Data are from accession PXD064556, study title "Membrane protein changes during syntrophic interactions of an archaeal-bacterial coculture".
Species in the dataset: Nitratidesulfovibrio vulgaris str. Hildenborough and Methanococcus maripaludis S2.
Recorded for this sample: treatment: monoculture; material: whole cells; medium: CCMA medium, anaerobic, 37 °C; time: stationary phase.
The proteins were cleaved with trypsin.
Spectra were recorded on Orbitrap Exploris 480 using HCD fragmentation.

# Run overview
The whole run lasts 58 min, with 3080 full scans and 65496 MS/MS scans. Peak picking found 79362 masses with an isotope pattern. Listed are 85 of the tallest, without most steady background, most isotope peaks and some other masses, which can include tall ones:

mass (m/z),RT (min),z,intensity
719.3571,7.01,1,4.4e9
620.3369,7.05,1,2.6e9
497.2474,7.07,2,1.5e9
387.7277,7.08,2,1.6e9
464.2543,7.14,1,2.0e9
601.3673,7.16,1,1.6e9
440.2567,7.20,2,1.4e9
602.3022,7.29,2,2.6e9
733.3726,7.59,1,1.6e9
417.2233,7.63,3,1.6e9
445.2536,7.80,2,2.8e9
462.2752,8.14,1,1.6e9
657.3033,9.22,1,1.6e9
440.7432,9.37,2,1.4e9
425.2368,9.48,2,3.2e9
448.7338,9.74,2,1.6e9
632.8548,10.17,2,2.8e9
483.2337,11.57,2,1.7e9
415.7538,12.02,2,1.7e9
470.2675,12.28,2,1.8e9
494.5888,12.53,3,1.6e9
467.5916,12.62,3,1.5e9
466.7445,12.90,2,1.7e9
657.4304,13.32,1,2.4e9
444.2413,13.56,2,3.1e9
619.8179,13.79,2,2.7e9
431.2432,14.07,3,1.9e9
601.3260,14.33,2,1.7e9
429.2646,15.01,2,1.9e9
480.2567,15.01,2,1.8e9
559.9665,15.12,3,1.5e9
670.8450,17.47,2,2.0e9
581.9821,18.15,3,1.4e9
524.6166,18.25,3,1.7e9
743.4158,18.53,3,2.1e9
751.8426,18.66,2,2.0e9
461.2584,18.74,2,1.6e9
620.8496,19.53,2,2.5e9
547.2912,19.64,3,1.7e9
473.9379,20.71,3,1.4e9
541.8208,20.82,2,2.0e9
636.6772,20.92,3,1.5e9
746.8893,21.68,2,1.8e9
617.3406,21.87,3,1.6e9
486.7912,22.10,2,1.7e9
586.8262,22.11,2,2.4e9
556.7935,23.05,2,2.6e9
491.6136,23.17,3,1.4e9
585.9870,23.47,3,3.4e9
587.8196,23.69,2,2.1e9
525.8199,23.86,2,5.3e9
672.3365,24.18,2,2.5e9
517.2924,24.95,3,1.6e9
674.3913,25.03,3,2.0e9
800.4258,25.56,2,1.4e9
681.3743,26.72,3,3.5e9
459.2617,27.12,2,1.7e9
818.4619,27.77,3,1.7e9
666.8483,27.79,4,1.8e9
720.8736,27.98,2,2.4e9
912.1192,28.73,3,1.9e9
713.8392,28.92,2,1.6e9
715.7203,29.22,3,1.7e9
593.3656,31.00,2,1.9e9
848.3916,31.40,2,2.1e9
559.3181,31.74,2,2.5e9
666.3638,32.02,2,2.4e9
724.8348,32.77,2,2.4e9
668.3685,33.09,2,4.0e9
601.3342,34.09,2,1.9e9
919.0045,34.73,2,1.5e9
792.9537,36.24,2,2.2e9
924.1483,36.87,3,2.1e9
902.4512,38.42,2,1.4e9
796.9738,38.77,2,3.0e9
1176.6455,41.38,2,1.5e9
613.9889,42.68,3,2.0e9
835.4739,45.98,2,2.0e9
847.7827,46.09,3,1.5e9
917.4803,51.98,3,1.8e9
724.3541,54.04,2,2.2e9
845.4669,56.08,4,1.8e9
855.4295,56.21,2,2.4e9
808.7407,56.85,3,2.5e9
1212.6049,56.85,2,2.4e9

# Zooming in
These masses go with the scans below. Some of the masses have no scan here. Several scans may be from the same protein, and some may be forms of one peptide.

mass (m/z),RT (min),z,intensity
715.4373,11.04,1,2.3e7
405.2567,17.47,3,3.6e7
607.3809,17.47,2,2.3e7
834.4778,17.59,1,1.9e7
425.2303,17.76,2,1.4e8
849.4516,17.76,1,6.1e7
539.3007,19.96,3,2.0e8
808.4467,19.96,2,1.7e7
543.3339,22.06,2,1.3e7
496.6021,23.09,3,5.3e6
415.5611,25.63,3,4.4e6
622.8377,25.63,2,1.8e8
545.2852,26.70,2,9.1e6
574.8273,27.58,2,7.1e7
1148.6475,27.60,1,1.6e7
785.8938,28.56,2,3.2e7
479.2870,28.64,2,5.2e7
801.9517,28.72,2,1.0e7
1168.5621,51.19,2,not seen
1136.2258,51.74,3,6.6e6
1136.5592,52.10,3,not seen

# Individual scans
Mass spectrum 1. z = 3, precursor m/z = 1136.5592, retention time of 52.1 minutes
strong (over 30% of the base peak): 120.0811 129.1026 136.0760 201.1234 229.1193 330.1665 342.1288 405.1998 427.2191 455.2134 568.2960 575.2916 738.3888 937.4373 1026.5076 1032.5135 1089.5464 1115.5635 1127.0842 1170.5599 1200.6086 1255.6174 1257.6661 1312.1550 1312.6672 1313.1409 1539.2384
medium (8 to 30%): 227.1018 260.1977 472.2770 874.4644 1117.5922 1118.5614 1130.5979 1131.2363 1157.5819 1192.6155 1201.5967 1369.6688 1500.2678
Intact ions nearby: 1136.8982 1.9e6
Rank 1: DITPEDILGIYDDVEISEDGKTNWIGLKEE with an M+1 precursor
Conf.: 0.90
Fragment ions:
405.1998 → y3 +KEE
874.4644 → y7
1089.5464 → y9 +TN
1170.5599 → y20^2
1255.6174 → y22^2 +GI
1312.1550 → y23^2 +L
1539.2384 → y27^2
1026.5076 → y27^3
229.1193 → b2 +DI
330.1665 → b3 +T
427.2191 → b4 +P
1200.6086 → y10-NH3
1257.6661 → y11-NH3
201.1234 → a2
227.1018 → int(PE)
342.1288 → int(PED)
455.2134 → int(PEDI)
568.2960 → int(PEDIL)
136.0760 → Y immonium
1312.6672 → y23^2 M+1

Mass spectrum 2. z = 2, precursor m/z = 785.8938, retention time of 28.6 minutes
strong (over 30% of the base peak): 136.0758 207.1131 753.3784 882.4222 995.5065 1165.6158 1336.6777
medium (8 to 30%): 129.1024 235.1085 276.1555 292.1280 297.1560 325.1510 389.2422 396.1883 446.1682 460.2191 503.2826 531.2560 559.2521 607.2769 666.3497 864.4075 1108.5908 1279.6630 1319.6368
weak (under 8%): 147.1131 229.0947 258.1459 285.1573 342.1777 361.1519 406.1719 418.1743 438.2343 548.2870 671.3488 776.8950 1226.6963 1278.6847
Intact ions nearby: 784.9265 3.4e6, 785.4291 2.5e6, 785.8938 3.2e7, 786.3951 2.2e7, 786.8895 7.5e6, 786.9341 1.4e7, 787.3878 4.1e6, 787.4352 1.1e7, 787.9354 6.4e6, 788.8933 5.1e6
Rank 1: AYGNGLIESYNLEK
Conf.: 0.99
Fragment ions:
147.1131 → y1 +K
276.1555 → y2 +E
389.2422 → y3 +L
503.2826 → y4 +N
666.3497 → y5 +Y
753.3784 → y6 +S
882.4222 → y7 +E
995.5065 → y8 +I
1108.5908 → y9 +L
1165.6158 → y10 +G
1279.6630 → y11 +N
1336.6777 → y12 +G
235.1085 → b2 +AY
292.1280 → b3 +G
406.1719 → b4 +N
129.1024 → y1-H2O
258.1459 → y2-H2O
864.4075 → y7-H2O
1319.6368 → y12-NH3
446.1682 → b5-NH3
559.2521 → b6-NH3
671.3488 → b7-H2O
207.1131 → a2
776.8950 → precursor-H2O^2
229.0947 → int(GNG)
285.1573 → int(NGL)
342.1777 → int(GNGL)
136.0758 → Y immonium

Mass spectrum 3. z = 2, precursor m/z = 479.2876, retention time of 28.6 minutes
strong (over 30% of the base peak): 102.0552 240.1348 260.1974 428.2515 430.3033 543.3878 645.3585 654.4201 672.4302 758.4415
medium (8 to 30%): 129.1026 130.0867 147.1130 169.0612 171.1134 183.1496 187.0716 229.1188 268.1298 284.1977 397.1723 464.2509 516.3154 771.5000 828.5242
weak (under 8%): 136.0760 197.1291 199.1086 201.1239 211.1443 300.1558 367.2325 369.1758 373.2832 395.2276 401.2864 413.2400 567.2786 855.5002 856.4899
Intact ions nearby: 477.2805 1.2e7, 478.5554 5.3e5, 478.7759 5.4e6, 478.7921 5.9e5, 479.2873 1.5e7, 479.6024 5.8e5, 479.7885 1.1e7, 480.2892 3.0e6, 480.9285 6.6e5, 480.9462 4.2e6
Rank 1: EGVEIGLLK
Conf.: 0.99
Fragment ions:
147.1130 → y1 +K
260.1974 → y2 +L
373.2832 → y3 +L
430.3033 → y4 +G
543.3878 → y5 +I
672.4302 → y6 +E
771.5000 → y7 +V
828.5242 → y8 +G
187.0716 → b2 +EG
129.1026 → y1-H2O
130.0867 → y1-NH3
654.4201 → y6-H2O
169.0612 → b2-H2O
268.1298 → b3-H2O
397.1723 → b4-H2O
567.2786 → b6-H2O
102.0552 → a1
171.1134 → int(IG)
201.1239 → int(VE-CO)
229.1188 → int(VE)
284.1977 → int(IGL)
300.1558 → int(EIG)
413.2400 → int(EIGL)
Probably mixed in: TPLEDIIR (2+, m/z 478.78): b2 199.1086, y3 401.2864, y4 516.3154, y5 645.3585, y6 758.4415, y7 855.5002

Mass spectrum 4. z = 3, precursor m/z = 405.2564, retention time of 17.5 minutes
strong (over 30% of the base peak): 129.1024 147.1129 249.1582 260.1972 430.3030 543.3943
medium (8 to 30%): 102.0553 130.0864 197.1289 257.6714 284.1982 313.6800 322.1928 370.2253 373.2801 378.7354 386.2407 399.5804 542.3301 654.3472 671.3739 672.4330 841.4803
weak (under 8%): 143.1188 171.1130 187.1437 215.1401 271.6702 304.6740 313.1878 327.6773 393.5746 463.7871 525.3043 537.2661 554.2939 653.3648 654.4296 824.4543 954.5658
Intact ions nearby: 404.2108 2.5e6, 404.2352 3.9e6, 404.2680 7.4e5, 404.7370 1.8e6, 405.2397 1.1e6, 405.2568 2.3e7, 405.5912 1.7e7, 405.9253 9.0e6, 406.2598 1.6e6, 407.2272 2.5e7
Relative to scan 3, this peptide measures about 256.19 Da heavier. The peaks in common include that scan's y1, y2, y3, y4 and y6.
Rank 1: KKEGVEIGLLK
Conf.: 0.99
Fragment ions:
147.1129 → y1 +K
260.1972 → y2 +L
373.2801 → y3 +L
187.1437 → y3^2
430.3030 → y4 +G
672.4330 → y6 +EI
129.1024 → b2^2 +KK
386.2407 → b3 +E
542.3301 → b5 +GV
271.6702 → b5^2
671.3739 → b6 +E
841.4803 → b8 +IG
954.5658 → b9 +L
130.0864 → y1-NH3
525.3043 → b5-NH3
653.3648 → b6-H2O
654.3472 → b6-NH3
327.6773 → b6-NH3^2
824.4543 → b8-NH3
399.5804 → precursor-NH3^3
143.1188 → int(IG-CO)
171.1130 → int(IG)
284.1982 → int(IGL)
102.0553 → E immonium

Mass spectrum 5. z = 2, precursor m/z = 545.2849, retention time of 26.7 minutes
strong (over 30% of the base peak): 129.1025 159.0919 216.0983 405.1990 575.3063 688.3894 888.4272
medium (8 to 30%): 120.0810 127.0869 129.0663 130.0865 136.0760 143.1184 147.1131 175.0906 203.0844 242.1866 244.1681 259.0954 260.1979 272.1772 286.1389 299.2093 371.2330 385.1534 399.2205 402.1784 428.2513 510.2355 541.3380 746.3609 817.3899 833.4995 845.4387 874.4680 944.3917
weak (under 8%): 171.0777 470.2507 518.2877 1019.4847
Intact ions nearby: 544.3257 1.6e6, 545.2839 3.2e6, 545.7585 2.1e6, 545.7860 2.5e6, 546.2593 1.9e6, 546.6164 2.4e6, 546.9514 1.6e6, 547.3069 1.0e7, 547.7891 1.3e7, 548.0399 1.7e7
Rank 1: TNWIGLKEE
Conf.: 0.99
Fragment ions:
405.1990 → y3 +KEE
518.2877 → y4 +L
575.3063 → y5 +G
688.3894 → y6 +I
874.4680 → y7 +W
216.0983 → b2 +TN
402.1784 → b3 +W
259.0954 → y2-H2O
385.1534 → b3-NH3
299.2093 → int(GLK)
371.2330 → int(LKE)
428.2513 → int(GLKE)
159.0919 → W immonium

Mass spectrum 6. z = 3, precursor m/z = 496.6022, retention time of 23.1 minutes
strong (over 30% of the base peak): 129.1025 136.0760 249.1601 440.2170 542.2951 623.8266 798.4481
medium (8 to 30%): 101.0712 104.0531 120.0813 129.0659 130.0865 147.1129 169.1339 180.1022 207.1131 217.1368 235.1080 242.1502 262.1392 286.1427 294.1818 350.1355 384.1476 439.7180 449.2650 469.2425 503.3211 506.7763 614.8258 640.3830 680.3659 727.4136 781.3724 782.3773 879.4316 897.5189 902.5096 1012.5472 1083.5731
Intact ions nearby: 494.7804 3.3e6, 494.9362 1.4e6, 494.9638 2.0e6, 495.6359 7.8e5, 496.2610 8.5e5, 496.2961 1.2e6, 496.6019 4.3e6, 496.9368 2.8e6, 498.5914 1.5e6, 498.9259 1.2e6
Rank 1: GAIYADVASHLKDK
Conf.: 0.99
Fragment ions:
147.1129 → y1 +K
262.1392 → y2 +D
503.3211 → y4 +LK
640.3830 → y5 +H
727.4136 → y6 +S
798.4481 → y7 +A
897.5189 → y8 +V
449.2650 → y8^2
1012.5472 → y9 +D
506.7763 → y9^2
1083.5731 → y10 +A
542.2951 → y10^2
623.8266 → y11^2 +Y
680.3659 → y12^2 +I
129.0659 → b2 +GA
242.1502 → b3 +I
129.1025 → y1-H2O
130.0865 → y1-NH3
614.8258 → y11-H2O^2
101.0712 → a2
207.1131 → int(YA-CO)
235.1080 → int(YA)
286.1427 → int(ADV)
350.1355 → int(YAD)
136.0760 → Y immonium

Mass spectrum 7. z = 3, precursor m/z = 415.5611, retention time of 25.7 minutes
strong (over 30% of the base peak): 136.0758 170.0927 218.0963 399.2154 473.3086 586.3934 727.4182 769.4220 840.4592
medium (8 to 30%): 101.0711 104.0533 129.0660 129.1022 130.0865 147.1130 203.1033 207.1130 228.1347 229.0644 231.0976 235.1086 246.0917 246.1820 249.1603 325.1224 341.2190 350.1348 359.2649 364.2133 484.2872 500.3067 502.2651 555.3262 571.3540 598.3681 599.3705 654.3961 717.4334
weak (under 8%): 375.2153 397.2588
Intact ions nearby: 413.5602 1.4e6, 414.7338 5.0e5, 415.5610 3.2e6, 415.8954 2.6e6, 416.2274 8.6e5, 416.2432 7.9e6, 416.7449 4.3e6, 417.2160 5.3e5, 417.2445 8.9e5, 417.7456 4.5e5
Against scan 6, this peptide measures about 243.12 Da lighter. The peaks in common include that scan's b2 and y1. Shifted by that mass: scan 6's y5 to 397.2588 (y3 here), y6 to 484.2872 (y4 here), y7 to 555.3262 (y5 here), y8 to 654.3961 (y6 here), y9 to 769.4220 (y7 here).
Rank 1: GAIYADVASHLK
Conf.: 0.99
Fragment ions:
147.1130 → y1 +K
397.2588 → y3 +HL
484.2872 → y4 +S
555.3262 → y5 +A
654.3961 → y6 +V
769.4220 → y7 +D
840.4592 → y8 +A
502.2651 → y9^2 +Y
129.0660 → b2 +GA
129.1022 → y1-H2O
130.0865 → y1-NH3
101.0711 → a2
350.1348 → int(YAD)
136.0758 → Y immonium
Probably mixed in: NMLNLVK (2+, m/z 416.24): b2 246.0917, y2 246.1820, y3 359.2649, y4 473.3086, y5 586.3934, y6 717.4334

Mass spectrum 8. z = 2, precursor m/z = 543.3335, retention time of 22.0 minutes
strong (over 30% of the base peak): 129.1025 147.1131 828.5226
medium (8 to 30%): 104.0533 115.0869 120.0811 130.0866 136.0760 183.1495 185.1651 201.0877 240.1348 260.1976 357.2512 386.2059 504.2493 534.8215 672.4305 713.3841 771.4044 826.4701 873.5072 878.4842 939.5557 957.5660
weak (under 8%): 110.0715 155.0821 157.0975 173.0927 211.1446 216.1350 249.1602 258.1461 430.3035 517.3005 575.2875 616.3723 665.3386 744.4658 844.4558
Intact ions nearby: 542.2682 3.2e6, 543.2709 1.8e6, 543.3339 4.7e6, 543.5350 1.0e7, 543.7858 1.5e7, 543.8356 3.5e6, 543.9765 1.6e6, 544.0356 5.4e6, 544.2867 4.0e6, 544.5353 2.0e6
Relative to scan 3, the neutral mass is about 128.09 Da heavier. The peaks in common include scan 3's y1, y2, y4, y6 and y8.
Rank 1: KEGVEIGLLK
Conf.: 0.99
Fragment ions:
147.1131 → y1 +K
260.1976 → y2 +L
430.3035 → y4 +GL
672.4305 → y6 +EI
828.5226 → y8 +GV
957.5660 → y9 +E
258.1461 → b2 +KE
713.3841 → b7
826.4701 → b8 +L
939.5557 → b9 +L
129.1025 → y1-H2O
130.0866 → y1-NH3
240.1348 → b2-H2O
534.8215 → precursor-NH3^2

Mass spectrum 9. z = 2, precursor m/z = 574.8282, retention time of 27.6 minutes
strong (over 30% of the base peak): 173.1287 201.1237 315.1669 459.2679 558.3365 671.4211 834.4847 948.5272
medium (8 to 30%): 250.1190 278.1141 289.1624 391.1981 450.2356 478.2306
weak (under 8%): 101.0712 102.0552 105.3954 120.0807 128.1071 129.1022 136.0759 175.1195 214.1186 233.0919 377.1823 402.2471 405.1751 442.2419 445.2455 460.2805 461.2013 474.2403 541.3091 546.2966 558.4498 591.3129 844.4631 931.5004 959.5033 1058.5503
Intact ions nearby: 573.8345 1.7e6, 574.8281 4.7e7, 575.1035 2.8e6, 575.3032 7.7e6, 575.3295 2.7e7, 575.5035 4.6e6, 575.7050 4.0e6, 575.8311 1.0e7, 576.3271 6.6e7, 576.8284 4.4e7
Rank 1: TVNYIVGLGGR
Conf.: 0.99
Fragment ions:
175.1195 → y1 +R
289.1624 → y3 +GG
402.2471 → y4 +L
459.2679 → y5 +G
558.3365 → y6 +V
671.4211 → y7 +I
834.4847 → y8 +Y
948.5272 → y9 +N
201.1237 → b2 +TV
315.1669 → b3 +N
478.2306 → b4 +Y
591.3129 → b5 +I
442.2419 → y5-NH3
541.3091 → y6-NH3
931.5004 → y9-NH3
461.2013 → b4-NH3
173.1287 → a2
450.2356 → a4
214.1186 → int(VN)
250.1190 → int(NY-CO)
278.1141 → int(NY)
377.1823 → int(VNY)
391.1981 → int(NYI)
136.0759 → Y immonium

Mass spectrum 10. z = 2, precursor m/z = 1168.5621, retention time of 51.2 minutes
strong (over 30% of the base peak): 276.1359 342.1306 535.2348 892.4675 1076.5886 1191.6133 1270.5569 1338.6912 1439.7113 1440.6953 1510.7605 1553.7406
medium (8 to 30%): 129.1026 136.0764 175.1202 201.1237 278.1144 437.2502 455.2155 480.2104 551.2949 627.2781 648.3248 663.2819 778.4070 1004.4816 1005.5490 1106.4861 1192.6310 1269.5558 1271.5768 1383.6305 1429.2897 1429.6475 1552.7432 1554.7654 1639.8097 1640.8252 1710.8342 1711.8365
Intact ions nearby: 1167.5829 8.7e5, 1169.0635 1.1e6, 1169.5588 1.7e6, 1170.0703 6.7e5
Rank 1: DITPEDILGIYDDVEISEDGK
Conf.: 0.90
Fragment ions:
535.2348 → y5
648.3248 → y6 +I
1106.4861 → y10
1269.5558 → y11 +Y
1552.7432 → y14 +LGI
129.1026 → y1-H2O
201.1237 → a2
136.0764 → Y immonium
1553.7406 → y14 M+1

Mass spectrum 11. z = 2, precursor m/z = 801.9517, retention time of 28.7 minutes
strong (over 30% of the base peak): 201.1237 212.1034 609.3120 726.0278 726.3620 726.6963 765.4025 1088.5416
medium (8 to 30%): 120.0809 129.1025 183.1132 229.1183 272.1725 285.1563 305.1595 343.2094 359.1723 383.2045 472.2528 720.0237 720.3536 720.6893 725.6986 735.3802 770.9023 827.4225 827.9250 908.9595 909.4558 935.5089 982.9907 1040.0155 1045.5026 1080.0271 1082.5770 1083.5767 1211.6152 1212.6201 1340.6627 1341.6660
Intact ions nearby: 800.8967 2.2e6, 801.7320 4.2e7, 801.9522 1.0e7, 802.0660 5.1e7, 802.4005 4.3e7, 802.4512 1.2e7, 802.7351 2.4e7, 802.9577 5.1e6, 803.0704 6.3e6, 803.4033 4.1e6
Rank 1: NVAILDKSISLGMNK
Conf.: 0.60
Fragment ions:
285.1563 → b3 +NVA
129.1025 → y1-H2O
Probably mixed in: EVPNFYNAKEEFGIGVHEAPR (3+, m/z 801.73): b2 229.1183, y2 272.1725, y3 343.2094, y4 472.2528, y5 609.3120, y7 765.4025, y9 935.5089, y10 1082.5770, y11 1211.6152, y12 1340.6627

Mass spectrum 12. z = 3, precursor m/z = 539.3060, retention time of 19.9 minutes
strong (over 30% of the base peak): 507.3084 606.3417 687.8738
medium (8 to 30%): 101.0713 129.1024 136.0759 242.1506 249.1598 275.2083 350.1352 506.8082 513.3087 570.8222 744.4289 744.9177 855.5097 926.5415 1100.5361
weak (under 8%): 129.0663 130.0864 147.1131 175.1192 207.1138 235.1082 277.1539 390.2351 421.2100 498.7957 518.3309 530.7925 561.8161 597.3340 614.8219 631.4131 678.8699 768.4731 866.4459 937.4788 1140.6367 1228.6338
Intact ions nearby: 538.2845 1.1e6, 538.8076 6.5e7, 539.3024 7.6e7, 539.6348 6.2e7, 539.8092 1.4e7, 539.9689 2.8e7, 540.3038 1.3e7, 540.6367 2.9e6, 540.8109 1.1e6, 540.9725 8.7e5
Compared with scan 6, this peptide measures about 128.11 Da heavier. The peaks in common include that scan's b2, b3 and y1. Shifted by that mass, divided by the ion's charge: scan 6's y6 to 855.5097 (y7 here), y7 to 926.5415 (y8 here), y8^2 to 513.3087 (y9^2 here), y9 to 1140.6367 (y10 here), y9^2 to 570.8222 (y10^2 here).
Rank 1: GAIYADVASHLKDKK
Conf.: 0.90
Fragment ions:
147.1131 → y1 +K
275.2083 → y2 +K
390.2351 → y3 +D
518.3309 → y4 +K
631.4131 → y5 +L
768.4731 → y6 +H
855.5097 → y7 +S
926.5415 → y8 +A
513.3087 → y9^2 +V
1140.6367 → y10 +D
570.8222 → y10^2
606.3417 → y11^2 +A
687.8738 → y12^2 +Y
129.0663 → b2 +GA
242.1506 → b3 +I
129.1024 → y1-H2O
130.0864 → y1-NH3
561.8161 → y10-H2O^2
597.3340 → y11-H2O^2
678.8699 → y12-H2O^2
101.0713 → a2
207.1138 → int(YA-CO)
235.1082 → int(YA)
249.1598 → int(IY-CO)
277.1539 → int(IY)
350.1352 → int(YAD)
136.0759 → Y immonium

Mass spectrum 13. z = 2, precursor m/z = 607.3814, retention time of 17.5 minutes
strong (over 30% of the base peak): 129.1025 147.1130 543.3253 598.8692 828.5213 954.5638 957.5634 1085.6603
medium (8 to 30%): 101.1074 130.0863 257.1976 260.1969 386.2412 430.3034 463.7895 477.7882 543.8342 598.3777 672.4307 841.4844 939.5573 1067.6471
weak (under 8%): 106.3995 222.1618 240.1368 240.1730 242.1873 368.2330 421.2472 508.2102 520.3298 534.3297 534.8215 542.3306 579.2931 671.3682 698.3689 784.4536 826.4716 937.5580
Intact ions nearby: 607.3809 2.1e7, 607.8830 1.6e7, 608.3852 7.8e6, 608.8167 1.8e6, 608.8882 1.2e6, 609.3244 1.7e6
The same neutral mass as scan 4, in a different charge state and at about the same time. Shared peaks include scan 4's b5, b6, b8, b9, y1, y2, y4 and y6.
Rank 1: KKEGVEIGLLK
Conf.: 0.99
Fragment ions:
147.1130 → y1 +K
260.1969 → y2 +L
430.3034 → y4 +GL
672.4307 → y6 +EI
828.5213 → y8 +GV
957.5634 → y9 +E
1085.6603 → y10 +K
257.1976 → b2 +KK
386.2412 → b3 +E
542.3306 → b5 +GV
671.3682 → b6 +E
784.4536 → b7 +I
841.4844 → b8 +G
421.2472 → b8^2
954.5638 → b9 +L
477.7882 → b9^2
1067.6471 → b10 +L
534.3297 → b10^2
129.1025 → y1-H2O
130.0863 → y1-NH3
242.1873 → y2-H2O
939.5573 → y9-H2O
534.8215 → y10-NH3^2
240.1730 → b2-NH3
368.2330 → b3-H2O
101.1074 → a1
598.3777 → precursor-H2O^2
598.8692 → precursor-NH3^2

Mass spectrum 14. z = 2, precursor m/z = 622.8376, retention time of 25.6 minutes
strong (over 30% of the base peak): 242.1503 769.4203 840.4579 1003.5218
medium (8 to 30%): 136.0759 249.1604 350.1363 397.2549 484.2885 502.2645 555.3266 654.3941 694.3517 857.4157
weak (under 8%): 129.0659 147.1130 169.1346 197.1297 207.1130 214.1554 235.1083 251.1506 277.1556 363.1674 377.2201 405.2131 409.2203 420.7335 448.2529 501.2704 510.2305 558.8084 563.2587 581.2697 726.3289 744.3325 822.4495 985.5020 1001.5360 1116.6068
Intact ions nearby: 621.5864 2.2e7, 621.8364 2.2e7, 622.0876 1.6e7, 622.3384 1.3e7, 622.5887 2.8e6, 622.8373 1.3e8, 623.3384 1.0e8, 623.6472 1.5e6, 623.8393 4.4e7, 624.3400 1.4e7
Same neutral mass as scan 7, in a different charge state and at about the same time. The peaks in common include that scan's y1, y3, y4, y5, y6, y7, y8 and y9^2.
Rank 1: GAIYADVASHLK
Conf.: 0.99
Fragment ions:
147.1130 → y1 +K
397.2549 → y3 +HL
484.2885 → y4 +S
555.3266 → y5 +A
654.3941 → y6 +V
769.4203 → y7 +D
840.4579 → y8 +A
420.7335 → y8^2
1003.5218 → y9 +Y
502.2645 → y9^2
1116.6068 → y10 +I
558.8084 → y10^2
129.0659 → b2 +GA
242.1503 → b3 +I
405.2131 → b4 +Y
822.4495 → y8-H2O
985.5020 → y9-H2O
214.1554 → a3
377.2201 → a4
207.1130 → int(YA-CO)
235.1083 → int(YA)
249.1604 → int(IY-CO)
251.1506 → int(HL)
277.1556 → int(IY)
350.1363 → int(YAD)
409.2203 → int(ASHL)
136.0759 → Y immonium

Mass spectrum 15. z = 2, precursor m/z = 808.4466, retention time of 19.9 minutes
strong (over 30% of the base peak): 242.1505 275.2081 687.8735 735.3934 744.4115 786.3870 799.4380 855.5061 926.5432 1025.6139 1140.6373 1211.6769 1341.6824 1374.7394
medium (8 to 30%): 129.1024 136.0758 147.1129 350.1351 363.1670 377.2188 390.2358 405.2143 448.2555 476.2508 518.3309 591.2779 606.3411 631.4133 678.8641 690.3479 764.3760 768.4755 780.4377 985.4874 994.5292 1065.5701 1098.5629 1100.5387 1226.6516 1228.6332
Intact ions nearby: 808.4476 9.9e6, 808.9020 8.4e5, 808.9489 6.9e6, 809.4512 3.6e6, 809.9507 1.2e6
Same neutral mass as scan 12, at another charge and at about the same time. The peaks in common include that scan's y4, y5, y6, y7, y8, y10, y11^2 and y12^2.
Rank 1: GAIYADVASHLKDKK
Conf.: 0.99
Fragment ions:
147.1129 → y1 +K
275.2081 → y2 +K
390.2358 → y3 +D
518.3309 → y4 +K
631.4133 → y5 +L
768.4755 → y6 +H
855.5061 → y7 +S
926.5432 → y8 +A
1025.6139 → y9 +V
1140.6373 → y10 +D
1211.6769 → y11 +A
606.3411 → y11^2
1374.7394 → y12 +Y
687.8735 → y12^2
744.4115 → y13^2 +I
242.1505 → b3 +GAI
405.2143 → b4 +Y
476.2508 → b5 +A
591.2779 → b6 +D
690.3479 → b7 +V
1098.5629 → b11
1226.6516 → b12 +K
1341.6824 → b13 +D
735.3934 → b14^2 +K
129.1024 → y1-H2O
678.8641 → y12-H2O^2
377.2188 → a4
448.2555 → a5
799.4380 → precursor-H2O^2
350.1351 → int(YAD)
136.0758 → Y immonium

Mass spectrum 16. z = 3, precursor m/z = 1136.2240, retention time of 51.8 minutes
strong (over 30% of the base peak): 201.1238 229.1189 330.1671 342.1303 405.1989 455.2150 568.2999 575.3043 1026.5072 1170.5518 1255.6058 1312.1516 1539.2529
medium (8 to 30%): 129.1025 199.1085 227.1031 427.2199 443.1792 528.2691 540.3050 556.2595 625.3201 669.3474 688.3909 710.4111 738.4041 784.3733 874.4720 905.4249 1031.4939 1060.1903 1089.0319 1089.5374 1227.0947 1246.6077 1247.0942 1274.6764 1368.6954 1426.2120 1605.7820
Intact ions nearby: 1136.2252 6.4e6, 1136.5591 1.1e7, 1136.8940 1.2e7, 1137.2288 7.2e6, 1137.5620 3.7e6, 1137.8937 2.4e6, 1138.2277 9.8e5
Compared with scan 5, the neutral mass is about 2317.09 Da heavier. Recurring here: that scan's y3, y5, y6 and y7.
Rank 1: DITPEDILGIYDDVEISEDGKTNWIGLKEE
Conf.: 0.99
Fragment ions:
405.1989 → y3 +KEE
575.3043 → y5 +GL
688.3909 → y6 +I
874.4720 → y7 +W
1274.6764 → y11
1605.7820 → y14 +SED
1089.0319 → y19^2
1170.5518 → y20^2 +Y
1227.0947 → y21^2 +I
1255.6058 → y22^2 +G
1312.1516 → y23^2 +L
1368.6954 → y24^2 +I
1426.2120 → y25^2 +D
1539.2529 → y27^2 +PE
1026.5072 → y27^3
1060.1903 → y28^3 +T
229.1189 → b2 +DI
330.1671 → b3 +T
427.2199 → b4 +P
556.2595 → b5 +E
784.3733 → b7 +DI
1246.6077 → y22-H2O^2
1247.0942 → y22-NH3^2
201.1238 → a2
528.2691 → a5
199.1085 → int(TP)
227.1031 → int(PE)
342.1303 → int(PED)
443.1792 → int(TPED)
455.2150 → int(PEDI)
568.2999 → int(PEDIL)
625.3201 → int(PEDILG)
1089.5374 → y19^2 M+1

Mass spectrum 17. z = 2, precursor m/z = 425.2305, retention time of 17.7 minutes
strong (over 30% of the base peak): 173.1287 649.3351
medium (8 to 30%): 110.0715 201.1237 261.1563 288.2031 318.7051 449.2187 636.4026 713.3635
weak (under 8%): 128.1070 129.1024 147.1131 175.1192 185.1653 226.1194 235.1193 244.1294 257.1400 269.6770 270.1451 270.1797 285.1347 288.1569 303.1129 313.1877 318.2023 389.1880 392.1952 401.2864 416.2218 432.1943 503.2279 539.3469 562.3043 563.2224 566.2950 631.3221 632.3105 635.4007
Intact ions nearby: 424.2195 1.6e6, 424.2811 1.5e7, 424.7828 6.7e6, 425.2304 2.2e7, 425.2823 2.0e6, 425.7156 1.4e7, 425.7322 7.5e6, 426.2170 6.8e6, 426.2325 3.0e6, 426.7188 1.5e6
Rank 1: SISLGMNK
Conf.: 0.99
Fragment ions:
147.1131 → y1 +K
261.1563 → y2 +N
392.1952 → y3 +M
449.2187 → y4 +G
562.3043 → y5 +L
649.3351 → y6 +S
201.1237 → b2 +SI
288.1569 → b3 +S
129.1024 → y1-H2O
244.1294 → y2-NH3
432.1943 → y4-NH3
631.3221 → y6-H2O
632.3105 → y6-NH3
270.1451 → b3-H2O
173.1287 → a2
416.2218 → precursor-H2O^2
303.1129 → int(GMN)
389.1880 → int(SLGM)

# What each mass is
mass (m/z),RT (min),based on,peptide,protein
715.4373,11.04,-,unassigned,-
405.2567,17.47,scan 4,KKEGVEIGLLK,porA
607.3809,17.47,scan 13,KKEGVEIGLLK,porA
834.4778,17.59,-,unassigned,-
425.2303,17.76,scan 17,SISLGMNK,porA
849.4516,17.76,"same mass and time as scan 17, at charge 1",SISLGMNK,porA
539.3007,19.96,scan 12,GAIYADVASHLKDKK,porA
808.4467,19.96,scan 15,GAIYADVASHLKDKK,porA
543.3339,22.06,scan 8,KEGVEIGLLK,porA
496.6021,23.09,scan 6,GAIYADVASHLKDK,porA
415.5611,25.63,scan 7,GAIYADVASHLK,porA
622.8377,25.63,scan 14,GAIYADVASHLK,porA
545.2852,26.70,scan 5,TNWIGLKEE,porA
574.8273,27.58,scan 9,TVNYIVGLGGR,porA
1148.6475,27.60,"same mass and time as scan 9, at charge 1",TVNYIVGLGGR,porA
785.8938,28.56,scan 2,AYGNGLIESYNLEK,porA
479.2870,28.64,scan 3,EGVEIGLLK,porA
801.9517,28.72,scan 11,NVAILDKSISLGMNK (uncertain),"porA, if the peptide is right"
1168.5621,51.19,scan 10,DITPEDILGIYDDVEISEDGK,porA
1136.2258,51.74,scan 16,DITPEDILGIYDDVEISEDGKTNWIGLKEE,porA
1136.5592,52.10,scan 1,DITPEDILGIYDDVEISEDGKTNWIGLKEE with an M+1 precursor,porA

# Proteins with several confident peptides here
- Scans 1, 2, 3, 4, 5, 6, 7, 8, 9, 10, 12, 13, 14, 15, 16 and 17: 12 peptides of Pyruvate synthase subunit PorA (porA, Q6LX47). These scans cover residues 250-263, 286-296 and 324-387 of its 387 residues. Scan 11 may belong here too.